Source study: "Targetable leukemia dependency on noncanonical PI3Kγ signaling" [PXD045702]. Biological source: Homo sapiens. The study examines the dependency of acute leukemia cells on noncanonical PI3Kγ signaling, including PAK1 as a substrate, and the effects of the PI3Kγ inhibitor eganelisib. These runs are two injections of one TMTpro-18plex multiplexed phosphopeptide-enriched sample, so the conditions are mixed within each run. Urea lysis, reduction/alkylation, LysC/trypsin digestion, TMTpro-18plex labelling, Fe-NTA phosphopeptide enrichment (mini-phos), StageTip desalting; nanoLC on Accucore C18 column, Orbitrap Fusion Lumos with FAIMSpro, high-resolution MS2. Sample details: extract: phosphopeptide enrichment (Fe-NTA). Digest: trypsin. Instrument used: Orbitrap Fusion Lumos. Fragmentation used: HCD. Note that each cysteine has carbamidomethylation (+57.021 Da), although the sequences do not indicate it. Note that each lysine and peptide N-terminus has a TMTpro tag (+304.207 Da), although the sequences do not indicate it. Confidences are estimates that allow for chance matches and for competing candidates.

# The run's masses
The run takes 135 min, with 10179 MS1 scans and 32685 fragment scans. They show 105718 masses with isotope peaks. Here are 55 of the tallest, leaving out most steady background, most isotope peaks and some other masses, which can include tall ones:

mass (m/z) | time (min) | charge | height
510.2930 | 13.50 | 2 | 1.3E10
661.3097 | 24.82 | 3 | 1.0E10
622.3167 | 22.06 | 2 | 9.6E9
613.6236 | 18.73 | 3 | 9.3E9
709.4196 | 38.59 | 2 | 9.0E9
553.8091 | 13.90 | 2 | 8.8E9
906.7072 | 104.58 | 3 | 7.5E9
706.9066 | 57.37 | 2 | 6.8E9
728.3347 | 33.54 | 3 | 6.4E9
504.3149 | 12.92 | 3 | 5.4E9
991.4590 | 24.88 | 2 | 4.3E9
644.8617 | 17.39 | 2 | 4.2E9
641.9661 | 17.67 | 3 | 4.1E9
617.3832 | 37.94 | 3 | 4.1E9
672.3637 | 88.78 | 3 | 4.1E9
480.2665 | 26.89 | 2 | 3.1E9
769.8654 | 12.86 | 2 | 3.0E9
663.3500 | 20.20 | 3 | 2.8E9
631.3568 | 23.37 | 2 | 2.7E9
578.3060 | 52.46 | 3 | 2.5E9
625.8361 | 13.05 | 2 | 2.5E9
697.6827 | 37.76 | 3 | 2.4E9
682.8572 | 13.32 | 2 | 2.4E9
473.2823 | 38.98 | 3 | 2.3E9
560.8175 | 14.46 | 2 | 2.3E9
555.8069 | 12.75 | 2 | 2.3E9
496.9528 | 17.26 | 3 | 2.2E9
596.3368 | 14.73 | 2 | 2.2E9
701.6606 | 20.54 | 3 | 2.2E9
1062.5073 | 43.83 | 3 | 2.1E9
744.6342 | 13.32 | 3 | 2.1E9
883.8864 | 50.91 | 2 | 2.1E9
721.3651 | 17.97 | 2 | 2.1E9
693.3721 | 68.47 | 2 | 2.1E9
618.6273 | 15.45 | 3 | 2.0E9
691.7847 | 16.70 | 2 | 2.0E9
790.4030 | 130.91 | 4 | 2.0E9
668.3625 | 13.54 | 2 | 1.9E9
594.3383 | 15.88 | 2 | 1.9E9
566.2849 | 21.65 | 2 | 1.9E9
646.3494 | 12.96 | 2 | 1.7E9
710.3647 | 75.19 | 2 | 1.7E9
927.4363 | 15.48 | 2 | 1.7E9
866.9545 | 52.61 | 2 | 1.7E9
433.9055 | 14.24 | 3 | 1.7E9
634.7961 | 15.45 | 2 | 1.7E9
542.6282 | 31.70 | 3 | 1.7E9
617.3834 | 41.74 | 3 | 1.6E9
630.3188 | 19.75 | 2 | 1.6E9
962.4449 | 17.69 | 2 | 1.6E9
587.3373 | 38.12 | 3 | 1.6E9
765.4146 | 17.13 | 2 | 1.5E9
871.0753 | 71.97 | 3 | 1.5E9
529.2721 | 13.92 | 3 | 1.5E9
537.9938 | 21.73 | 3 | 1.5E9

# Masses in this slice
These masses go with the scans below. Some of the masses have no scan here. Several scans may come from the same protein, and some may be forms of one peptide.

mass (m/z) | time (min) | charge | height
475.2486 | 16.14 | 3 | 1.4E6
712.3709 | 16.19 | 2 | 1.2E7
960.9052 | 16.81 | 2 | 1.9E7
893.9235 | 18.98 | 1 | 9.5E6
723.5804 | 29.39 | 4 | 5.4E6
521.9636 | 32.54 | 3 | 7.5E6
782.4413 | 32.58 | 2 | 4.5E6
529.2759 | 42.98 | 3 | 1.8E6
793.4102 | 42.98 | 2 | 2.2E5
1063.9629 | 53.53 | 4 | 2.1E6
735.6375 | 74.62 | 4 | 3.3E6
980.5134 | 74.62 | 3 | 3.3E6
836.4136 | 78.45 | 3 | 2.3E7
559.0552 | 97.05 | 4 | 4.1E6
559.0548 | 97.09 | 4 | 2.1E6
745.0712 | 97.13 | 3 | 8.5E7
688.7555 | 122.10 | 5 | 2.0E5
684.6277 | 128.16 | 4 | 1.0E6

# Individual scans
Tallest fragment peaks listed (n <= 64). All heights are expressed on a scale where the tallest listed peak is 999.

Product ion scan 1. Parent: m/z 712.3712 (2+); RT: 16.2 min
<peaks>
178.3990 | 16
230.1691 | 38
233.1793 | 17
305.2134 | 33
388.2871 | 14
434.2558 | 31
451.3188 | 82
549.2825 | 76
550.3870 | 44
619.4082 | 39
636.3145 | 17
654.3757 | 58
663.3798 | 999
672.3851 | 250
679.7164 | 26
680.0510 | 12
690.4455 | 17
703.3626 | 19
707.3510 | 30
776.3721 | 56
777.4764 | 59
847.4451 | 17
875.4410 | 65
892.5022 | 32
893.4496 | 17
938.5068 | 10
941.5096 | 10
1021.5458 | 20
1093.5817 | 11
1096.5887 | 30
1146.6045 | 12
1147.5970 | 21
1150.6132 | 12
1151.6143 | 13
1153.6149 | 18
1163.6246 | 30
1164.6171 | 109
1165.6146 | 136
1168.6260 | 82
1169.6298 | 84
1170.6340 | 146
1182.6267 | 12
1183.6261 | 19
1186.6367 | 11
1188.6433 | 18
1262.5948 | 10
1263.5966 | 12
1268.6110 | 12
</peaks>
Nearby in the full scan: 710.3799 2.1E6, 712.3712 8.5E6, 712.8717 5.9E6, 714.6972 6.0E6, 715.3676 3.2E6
Possible peptides:
1. EDSAS(+79.97)VK (0.99)
Peak identities:
  305.21 whole tag
  434.26 b1
  451.32 y1
  549.28 b2
  550.39 y2
  619.41 y3-H3PO4
  636.31 b3
  663.38 p-H3PO4 2+
  690.45 y4-H3PO4
  703.36 p-H2O 2+
  707.35 b4
  776.37 b5-H3PO4
  777.48 y5-H3PO4
  892.50 y6-H3PO4

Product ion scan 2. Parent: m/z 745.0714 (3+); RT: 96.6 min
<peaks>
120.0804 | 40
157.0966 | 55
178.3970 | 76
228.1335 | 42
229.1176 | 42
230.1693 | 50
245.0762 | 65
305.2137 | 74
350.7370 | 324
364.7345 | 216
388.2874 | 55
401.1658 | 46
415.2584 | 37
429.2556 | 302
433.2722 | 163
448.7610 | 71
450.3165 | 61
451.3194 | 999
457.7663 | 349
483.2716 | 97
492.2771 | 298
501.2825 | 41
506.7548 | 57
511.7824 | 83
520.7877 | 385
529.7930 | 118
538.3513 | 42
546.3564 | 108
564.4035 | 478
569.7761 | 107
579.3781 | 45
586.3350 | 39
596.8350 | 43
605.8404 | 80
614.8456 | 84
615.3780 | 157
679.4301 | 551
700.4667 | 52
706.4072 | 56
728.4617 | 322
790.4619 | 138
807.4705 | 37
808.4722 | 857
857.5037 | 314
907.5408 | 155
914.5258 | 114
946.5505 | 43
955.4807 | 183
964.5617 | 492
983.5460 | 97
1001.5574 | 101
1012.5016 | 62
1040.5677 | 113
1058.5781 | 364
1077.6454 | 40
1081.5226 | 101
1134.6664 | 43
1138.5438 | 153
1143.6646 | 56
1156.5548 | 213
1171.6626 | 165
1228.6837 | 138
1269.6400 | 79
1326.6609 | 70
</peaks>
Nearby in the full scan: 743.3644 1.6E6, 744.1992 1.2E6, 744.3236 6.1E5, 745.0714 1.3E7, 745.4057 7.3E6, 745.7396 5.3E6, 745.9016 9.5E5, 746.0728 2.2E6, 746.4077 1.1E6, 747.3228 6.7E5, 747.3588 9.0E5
Possible peptides:
1. QLS(+79.97)LEGSGLGVEDLK (0.99)
Peak identities:
  157.10 internal GV
  228.13 internal GLG
  229.12 internal VE
  245.08 internal ED
  305.21 whole tag
  401.17 internal GVED
  433.27 b1
  451.32 y1
  546.36 b2
  564.40 y2
  615.38 b3-H3PO4
  679.43 y3
  728.46 b4-H3PO4
  790.46 y4-H2O
  808.47 y4
  857.50 b5-H3PO4
  907.54 y5
  914.53 b6-H3PO4
  946.55 y6-H2O
  955.48 b5
  964.56 y6
  1001.56 b7-H3PO4
  1012.50 b6
  1058.58 b8-H3PO4
  1077.65 y7
  1081.52 b7-H2O
  1134.67 y8
  1138.54 b8-H2O
  1156.55 b8
  1171.66 b9-H3PO4
  1228.68 b10-H3PO4
  1269.64 b9
  1326.66 b10

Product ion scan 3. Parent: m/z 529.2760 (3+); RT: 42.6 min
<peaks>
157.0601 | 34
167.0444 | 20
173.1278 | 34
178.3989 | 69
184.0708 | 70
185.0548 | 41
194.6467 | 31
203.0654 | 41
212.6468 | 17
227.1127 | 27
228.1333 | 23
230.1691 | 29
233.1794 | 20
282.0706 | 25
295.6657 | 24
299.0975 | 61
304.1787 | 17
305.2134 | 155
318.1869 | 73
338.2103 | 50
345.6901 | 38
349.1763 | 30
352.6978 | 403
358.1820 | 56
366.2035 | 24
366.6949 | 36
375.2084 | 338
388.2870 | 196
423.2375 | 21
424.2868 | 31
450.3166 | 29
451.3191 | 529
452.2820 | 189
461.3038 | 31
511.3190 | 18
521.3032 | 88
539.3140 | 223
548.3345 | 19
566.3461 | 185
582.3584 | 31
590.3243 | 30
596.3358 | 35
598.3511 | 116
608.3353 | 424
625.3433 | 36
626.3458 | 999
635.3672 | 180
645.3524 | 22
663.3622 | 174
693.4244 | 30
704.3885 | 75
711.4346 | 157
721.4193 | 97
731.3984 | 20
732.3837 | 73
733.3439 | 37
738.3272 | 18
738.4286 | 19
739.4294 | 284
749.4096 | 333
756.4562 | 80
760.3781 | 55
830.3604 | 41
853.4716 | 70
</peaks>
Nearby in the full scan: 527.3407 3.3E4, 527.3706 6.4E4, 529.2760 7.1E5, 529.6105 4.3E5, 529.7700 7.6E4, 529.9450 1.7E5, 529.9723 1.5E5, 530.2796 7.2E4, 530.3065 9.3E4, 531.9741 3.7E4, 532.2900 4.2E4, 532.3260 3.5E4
Possible peptides:
1. FSSINS(+79.97)DK (0.99)
Peak identities:
  228.13 internal IN
  305.21 whole tag
  318.19 y3-H3PO4 2+
  375.21 y4-H3PO4 2+
  424.29 a1
  451.32 y1
  452.28 b1
  511.32 a2
  521.30 b2-H2O
  539.31 b2
  548.33 y2-H2O
  566.35 y2
  598.35 a3
  608.34 b3-H2O
  626.35 b3
  635.37 y3-H3PO4
  711.43 a4
  721.42 b4-H2O
  733.34 y3
  739.43 b4
  749.41 y4-H3PO4
  830.36 y4-NH3
  853.47 b5

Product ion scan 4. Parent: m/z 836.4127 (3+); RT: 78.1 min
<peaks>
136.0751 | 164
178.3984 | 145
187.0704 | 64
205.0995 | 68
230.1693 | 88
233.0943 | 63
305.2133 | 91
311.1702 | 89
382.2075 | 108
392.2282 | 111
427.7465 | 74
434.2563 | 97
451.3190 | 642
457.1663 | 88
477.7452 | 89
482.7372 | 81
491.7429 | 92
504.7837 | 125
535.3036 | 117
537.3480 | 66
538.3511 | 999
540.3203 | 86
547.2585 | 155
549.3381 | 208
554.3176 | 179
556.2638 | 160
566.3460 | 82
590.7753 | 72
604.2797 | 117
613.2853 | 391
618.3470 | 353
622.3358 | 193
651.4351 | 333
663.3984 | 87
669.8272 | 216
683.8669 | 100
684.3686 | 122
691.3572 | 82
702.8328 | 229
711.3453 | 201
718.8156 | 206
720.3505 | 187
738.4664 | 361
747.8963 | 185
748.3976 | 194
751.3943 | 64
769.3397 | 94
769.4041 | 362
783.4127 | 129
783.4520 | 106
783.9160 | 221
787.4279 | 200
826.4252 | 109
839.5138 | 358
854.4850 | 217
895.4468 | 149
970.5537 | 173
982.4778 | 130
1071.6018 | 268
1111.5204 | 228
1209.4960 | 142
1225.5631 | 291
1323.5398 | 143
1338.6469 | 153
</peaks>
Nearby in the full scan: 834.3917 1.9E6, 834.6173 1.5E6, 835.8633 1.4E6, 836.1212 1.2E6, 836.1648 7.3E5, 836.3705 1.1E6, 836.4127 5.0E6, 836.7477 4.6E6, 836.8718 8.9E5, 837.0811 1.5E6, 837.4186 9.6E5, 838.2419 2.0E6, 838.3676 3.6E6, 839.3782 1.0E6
Possible peptides:
1. ETSFGS(+79.97)SENITMTSLSK (0.75)
2. ETSFGSS(+79.97)ENITMTSLSK (0.25)
Peak identities for the first candidate:
  205.10 internal TM-CO
  233.09 internal TM
  305.21 whole tag
  434.26 b1
  451.32 y1
  535.30 b2
  538.35 y2
  622.34 b3
  651.44 y3
  738.47 y4
  751.39 b4-H2O
  769.40 b4
  826.43 b5
  839.51 y5
  895.45 b6-H3PO4
  970.55 y6
  982.48 b7-H3PO4
  1071.60 y7
  1111.52 b8-H3PO4
  1209.50 b8
  1225.56 b9-H3PO4
  1323.54 b9
  1338.65 b10-H3PO4

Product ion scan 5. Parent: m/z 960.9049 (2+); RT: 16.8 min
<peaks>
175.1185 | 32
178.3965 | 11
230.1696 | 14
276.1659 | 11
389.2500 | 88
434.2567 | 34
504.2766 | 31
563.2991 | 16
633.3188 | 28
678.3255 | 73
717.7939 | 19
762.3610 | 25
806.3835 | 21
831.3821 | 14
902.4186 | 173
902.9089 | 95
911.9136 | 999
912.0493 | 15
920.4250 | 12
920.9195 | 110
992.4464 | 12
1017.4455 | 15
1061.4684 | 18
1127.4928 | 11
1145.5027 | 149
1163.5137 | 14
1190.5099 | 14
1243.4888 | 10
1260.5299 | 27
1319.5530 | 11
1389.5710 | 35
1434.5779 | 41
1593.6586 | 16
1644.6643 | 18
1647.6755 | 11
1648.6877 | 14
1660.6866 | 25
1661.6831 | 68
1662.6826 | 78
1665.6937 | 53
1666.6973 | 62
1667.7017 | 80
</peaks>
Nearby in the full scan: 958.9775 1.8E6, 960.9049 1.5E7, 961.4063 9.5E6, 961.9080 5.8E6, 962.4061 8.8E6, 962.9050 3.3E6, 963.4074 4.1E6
Possible peptides:
1. EEDGADAS(+79.97)EEDLTR (0.99)
Peak identities:
  175.12 y1
  276.17 y2
  389.25 y3
  434.26 b1
  504.28 y4
  563.30 b2
  633.32 y5
  678.33 b3
  762.36 y6
  806.38 b5
  831.38 y7-H3PO4
  902.42 y8-H3PO4
  911.91 p-H3PO4 2+
  992.45 b7
  1017.45 y9-H3PO4
  1061.47 b8-H3PO4
  1145.50 y11-H3PO4
  1190.51 b9-H3PO4
  1243.49 y11
  1260.53 y12-H3PO4
  1319.55 b10-H3PO4
  1389.57 y13-H3PO4
  1434.58 b11-H3PO4

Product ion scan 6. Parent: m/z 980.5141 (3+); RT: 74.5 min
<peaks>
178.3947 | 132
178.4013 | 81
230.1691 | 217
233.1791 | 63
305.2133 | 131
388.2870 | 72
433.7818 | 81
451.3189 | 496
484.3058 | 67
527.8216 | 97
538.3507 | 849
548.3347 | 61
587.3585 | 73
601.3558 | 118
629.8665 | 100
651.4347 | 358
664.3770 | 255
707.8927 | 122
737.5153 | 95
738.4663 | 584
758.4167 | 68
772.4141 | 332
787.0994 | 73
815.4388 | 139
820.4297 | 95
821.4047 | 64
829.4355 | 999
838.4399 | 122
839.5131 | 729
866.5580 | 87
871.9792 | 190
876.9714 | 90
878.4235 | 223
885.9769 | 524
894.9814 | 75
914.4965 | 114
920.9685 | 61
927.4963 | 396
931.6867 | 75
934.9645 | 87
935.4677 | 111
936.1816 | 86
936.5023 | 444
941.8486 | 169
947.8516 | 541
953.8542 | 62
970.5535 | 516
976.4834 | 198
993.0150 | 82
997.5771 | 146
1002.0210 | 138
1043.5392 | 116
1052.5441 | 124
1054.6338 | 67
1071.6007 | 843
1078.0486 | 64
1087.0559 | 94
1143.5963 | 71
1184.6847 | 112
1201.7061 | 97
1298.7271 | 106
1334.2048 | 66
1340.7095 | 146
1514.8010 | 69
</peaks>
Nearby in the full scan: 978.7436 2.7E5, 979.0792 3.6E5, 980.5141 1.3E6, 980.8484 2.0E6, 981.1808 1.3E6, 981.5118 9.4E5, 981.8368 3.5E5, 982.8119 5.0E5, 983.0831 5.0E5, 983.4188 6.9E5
Possible peptides:
1. KETSFGS(+79.97)SENITMTSLSK (0.98)
Peak identities:
  305.21 whole tag
  433.78 b2 2+
  451.32 y1
  484.31 b3 2+
  527.82 b4 2+
  538.35 y2
  601.36 b5 2+
  629.87 b6 2+
  651.43 y3
  664.38 b7-H3PO4 2+
  707.89 b8-H3PO4 2+
  737.52 b1
  738.47 y4
  772.41 b9-H3PO4 2+
  821.40 b9 2+
  829.44 b10-H3PO4 2+
  839.51 y5
  866.56 b2
  878.42 b10 2+
  885.98 b11-H3PO4 2+
  934.96 b11 2+
  935.47 b11 2+ 13C
  936.50 b12-H3PO4 2+
  947.85 p-H3PO4 3+
  970.55 y6
  976.48 b12-H2O 2+
  1002.02 b13-H3PO4 2+
  1052.54 b14-H3PO4 2+
  1054.63 b4
  1071.60 y7
  1184.68 y8
  1201.71 b5
  1298.73 y9
  1514.80 y11

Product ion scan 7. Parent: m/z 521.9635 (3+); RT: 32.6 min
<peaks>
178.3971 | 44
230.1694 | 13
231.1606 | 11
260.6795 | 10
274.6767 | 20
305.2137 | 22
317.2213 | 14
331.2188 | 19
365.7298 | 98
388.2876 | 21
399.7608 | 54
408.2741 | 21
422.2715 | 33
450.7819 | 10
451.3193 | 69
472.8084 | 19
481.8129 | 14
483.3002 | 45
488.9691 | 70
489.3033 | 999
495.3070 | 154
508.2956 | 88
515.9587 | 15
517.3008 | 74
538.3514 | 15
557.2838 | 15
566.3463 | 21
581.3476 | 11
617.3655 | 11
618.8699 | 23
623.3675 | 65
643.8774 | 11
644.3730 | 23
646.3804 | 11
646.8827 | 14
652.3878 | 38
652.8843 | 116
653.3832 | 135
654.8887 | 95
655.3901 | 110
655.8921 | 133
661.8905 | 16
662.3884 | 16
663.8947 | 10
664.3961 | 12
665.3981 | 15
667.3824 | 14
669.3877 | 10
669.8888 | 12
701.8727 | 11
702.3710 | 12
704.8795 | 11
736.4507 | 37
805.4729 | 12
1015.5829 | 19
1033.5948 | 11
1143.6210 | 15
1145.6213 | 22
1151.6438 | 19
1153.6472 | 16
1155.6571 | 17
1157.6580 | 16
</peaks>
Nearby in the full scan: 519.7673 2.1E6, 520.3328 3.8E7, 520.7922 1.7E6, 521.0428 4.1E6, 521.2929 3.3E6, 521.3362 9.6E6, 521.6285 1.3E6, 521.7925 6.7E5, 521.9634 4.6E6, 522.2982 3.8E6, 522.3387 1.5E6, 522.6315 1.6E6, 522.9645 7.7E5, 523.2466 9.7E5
Possible peptides:
1. RSLS(+79.97)LGDK (0.98)
Peak identities:
  231.16 b1 2+
  274.68 b2 2+
  305.21 whole tag
  331.22 b3 2+
  365.73 b4-H3PO4 2+
  422.27 b5-H3PO4 2+
  450.78 b6-H3PO4 2+
  451.32 y1
  489.30 p-H3PO4 3+
  508.30 b7-H3PO4 2+
  515.96 p-H2O 3+
  557.28 b7 2+
  566.35 y2
  623.37 y3
  736.45 y4
  805.47 y5-H3PO4
  1015.58 b7-H3PO4

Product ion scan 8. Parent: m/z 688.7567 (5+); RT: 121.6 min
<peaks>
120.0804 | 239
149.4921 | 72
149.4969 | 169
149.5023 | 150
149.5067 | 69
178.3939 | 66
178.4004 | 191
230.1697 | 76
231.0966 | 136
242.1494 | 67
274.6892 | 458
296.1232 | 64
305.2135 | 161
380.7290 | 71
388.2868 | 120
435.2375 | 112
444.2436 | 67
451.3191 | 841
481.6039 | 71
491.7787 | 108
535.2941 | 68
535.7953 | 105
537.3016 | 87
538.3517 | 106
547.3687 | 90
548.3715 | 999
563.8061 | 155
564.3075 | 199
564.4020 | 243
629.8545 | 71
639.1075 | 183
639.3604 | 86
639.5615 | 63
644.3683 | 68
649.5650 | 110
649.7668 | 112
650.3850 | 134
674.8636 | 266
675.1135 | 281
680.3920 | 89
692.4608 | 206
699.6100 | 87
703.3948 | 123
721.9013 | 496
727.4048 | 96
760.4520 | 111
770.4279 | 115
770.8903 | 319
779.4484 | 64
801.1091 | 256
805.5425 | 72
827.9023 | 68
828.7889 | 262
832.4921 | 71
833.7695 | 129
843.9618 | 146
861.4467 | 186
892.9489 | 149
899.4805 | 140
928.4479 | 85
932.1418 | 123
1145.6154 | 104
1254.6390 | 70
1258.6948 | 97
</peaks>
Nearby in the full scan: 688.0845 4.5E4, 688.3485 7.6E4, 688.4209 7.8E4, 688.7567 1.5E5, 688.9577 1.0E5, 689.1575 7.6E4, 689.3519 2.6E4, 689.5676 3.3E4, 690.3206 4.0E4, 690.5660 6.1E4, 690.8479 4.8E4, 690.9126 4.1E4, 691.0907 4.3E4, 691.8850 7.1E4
Possible peptides: not identified

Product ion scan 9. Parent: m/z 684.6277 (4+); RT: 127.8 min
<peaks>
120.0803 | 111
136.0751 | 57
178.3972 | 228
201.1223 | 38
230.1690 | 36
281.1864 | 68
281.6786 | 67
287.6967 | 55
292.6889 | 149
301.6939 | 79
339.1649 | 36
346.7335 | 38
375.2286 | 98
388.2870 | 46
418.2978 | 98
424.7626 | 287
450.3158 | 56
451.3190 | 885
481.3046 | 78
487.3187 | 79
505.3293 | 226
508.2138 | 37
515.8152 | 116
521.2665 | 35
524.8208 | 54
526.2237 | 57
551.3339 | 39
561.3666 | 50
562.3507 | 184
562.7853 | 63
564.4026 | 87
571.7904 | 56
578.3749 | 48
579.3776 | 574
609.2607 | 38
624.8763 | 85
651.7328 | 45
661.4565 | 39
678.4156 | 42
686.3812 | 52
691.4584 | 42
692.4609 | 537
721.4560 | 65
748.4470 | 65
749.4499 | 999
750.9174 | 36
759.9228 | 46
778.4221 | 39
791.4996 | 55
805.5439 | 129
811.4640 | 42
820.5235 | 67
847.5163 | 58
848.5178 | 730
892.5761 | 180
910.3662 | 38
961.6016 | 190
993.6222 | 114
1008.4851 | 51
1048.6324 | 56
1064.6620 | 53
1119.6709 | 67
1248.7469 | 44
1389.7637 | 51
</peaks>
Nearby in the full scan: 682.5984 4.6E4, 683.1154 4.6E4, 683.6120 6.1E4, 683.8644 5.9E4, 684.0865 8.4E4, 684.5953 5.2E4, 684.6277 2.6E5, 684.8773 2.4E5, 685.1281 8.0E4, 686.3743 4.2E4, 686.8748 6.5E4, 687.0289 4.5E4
Possible peptides:
1. LSPFVLSAGSGS(+79.97)PSATSILQK (0.60)
2. LSPFVLSAGS(+79.97)GSPSATSILQK (0.35)
Peak identities for the first candidate:
  120.08 imm. F
  201.12 internal LS
  281.68 y2-NH3 2+
  346.73 y3 2+
  418.30 b1
  451.32 y1
  487.32 b2-H2O
  505.33 b2
  561.37 y2-H2O
  562.35 y2-NH3
  579.38 y2
  624.88 y9 2+
  692.46 y3
  721.46 a4
  749.45 b4
  759.92 y13-H3PO4 2+
  805.54 y4
  820.52 a5
  848.52 b5
  892.58 y5
  961.60 b6
  993.62 y6
  1048.63 b7
  1064.66 y7
  1119.67 b8
  1248.75 y9
  1389.76 b12-H3PO4

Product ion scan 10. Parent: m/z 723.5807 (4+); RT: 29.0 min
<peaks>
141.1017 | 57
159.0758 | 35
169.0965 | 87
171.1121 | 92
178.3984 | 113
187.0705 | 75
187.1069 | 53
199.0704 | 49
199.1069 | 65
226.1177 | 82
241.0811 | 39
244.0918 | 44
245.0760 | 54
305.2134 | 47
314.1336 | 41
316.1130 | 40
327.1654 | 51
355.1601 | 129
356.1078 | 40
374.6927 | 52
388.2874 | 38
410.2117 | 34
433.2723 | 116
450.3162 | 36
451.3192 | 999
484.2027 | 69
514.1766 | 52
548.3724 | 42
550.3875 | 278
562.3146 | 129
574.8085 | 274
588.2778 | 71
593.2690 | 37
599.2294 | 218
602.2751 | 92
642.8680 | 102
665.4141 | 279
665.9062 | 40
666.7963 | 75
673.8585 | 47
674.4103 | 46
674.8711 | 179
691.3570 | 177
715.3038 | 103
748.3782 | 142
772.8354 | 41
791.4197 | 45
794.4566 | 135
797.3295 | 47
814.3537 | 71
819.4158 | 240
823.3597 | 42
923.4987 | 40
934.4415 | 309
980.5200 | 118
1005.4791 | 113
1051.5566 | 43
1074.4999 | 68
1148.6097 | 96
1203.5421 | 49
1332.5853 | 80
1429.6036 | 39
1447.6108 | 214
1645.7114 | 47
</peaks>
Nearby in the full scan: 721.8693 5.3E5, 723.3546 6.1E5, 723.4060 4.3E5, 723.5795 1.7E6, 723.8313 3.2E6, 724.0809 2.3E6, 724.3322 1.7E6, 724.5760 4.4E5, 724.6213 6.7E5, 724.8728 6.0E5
Possible peptides:
1. QEEGADAS(+79.97)EEDPTPAGEEDVK (0.99)
Peak identities:
  141.10 internal PA-CO
  159.08 internal EG-CO
  169.10 internal PA
  171.11 internal PT-CO
  187.07 internal EG
  199.11 internal PT
  226.12 internal PAG
  244.09 internal GAD
  245.08 internal ED
  305.21 whole tag
  314.13 internal DPT
  316.11 internal EEG
  327.17 internal TPAG
  355.16 internal PAGE
  433.27 b1
  451.32 y1
  484.20 internal PAGEE
  550.39 y2
  562.31 b2
  574.81 y8 2+
  599.23 internal PAGEED
  665.41 y3
  673.86 y10 2+
  691.36 b3
  748.38 b4
  791.42 a5
  794.46 y4
  819.42 b5
  923.50 y5
  934.44 b6
  980.52 y6
  1005.48 b7
  1051.56 y7
  1074.50 b8-H3PO4
  1148.61 y8
  1203.54 b9-H3PO4
  1332.59 b10-H3PO4
  1447.61 b11-H3PO4
  1645.71 b13-H3PO4

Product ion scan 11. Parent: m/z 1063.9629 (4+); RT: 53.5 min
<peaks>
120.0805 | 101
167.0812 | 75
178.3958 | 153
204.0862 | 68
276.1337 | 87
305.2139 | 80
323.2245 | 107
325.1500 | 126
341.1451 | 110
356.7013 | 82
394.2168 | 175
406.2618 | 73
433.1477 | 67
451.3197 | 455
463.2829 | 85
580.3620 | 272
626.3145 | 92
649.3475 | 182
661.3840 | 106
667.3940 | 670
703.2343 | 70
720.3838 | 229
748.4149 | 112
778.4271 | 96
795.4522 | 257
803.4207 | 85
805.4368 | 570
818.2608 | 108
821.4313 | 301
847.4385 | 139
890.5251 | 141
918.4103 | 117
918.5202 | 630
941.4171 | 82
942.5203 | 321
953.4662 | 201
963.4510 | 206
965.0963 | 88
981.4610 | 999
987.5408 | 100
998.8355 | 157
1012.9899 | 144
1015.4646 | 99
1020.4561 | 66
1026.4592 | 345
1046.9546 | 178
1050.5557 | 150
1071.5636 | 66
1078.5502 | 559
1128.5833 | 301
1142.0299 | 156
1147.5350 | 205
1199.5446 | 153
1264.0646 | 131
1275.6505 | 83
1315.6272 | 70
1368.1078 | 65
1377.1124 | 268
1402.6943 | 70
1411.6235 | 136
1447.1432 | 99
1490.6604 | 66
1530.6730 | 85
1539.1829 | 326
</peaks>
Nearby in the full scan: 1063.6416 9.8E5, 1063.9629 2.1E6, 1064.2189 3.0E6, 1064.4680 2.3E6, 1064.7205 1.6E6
Possible peptides:
1. SQEATCPS(+79.97)PASSGASQETPNECSDDFGEFQSEK (0.85)
2. something unlisted (0.15)
Peak identities:
  120.08 imm. F
  276.13 internal FQ
  305.21 whole tag
  341.15 internal PNE
  433.15 internal PS(+79.97)PA
  451.32 y1
  580.36 y2
  649.35 b3
  667.39 y3
  703.23 internal PNECSD
  720.38 b4
  778.43 y4-NH3
  795.45 y4
  803.42 b5-H2O
  821.43 b5
  941.42 y13 2+
  942.52 y5
  953.47 a6
  963.45 b6-H2O
  981.46 b6
  1046.95 y15 2+
  1071.56 y6
  1128.58 y7
  1147.54 b8-H3PO4
  1275.65 y8
  1315.63 b10-H3PO4

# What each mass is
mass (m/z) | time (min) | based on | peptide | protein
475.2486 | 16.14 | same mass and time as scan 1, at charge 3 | EDSAS(+79.97)VK | SYNRG
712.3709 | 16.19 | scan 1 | EDSAS(+79.97)VK | SYNRG
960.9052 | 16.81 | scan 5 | EEDGADAS(+79.97)EEDLTR | ERICH1
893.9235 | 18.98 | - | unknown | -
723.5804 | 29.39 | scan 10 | QEEGADAS(+79.97)EEDPTPAGEEDVK | ERICH1
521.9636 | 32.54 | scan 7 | RSLS(+79.97)LGDK | SYNRG
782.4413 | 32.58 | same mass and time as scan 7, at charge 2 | RSLS(+79.97)LGDK | SYNRG
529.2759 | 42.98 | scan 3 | FSSINS(+79.97)DK | SYNRG
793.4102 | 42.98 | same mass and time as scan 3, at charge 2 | FSSINS(+79.97)DK | SYNRG
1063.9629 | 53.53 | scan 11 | SQEATCPS(+79.97)PASSGASQETPNECSDDFGEFQSEK | SYNRG
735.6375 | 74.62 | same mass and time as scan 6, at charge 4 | KETSFGS(+79.97)SENITMTSLSK | SYNRG
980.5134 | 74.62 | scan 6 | KETSFGS(+79.97)SENITMTSLSK | SYNRG
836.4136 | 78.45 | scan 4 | ETSFGS(+79.97)SENITMTSLSK (site uncertain) | SYNRG
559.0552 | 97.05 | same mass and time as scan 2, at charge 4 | QLS(+79.97)LEGSGLGVEDLK | SYNRG
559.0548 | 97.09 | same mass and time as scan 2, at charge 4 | QLS(+79.97)LEGSGLGVEDLK | SYNRG
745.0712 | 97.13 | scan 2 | QLS(+79.97)LEGSGLGVEDLK | SYNRG
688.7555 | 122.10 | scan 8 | unknown | -
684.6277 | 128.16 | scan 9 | LSPFVLSAGSGS(+79.97)PSATSILQK (site uncertain) | SYNRG

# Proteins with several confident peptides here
- Scans 1, 2, 3, 4, 6, 7, 9 and 11: 8 peptides of Synergin gamma (SYNRG, Q9UMZ2). These scans cover residues 750-764, 784-791, 805-811, 908-946, 999-1031 and 1072-1079 of its 1314 residues.
- Scans 5 and 10: 2 peptides of Glutamate-rich protein 1 (ERICH1, Q86X53). These scans cover residues 231-244 and 247-267 of its 443 residues.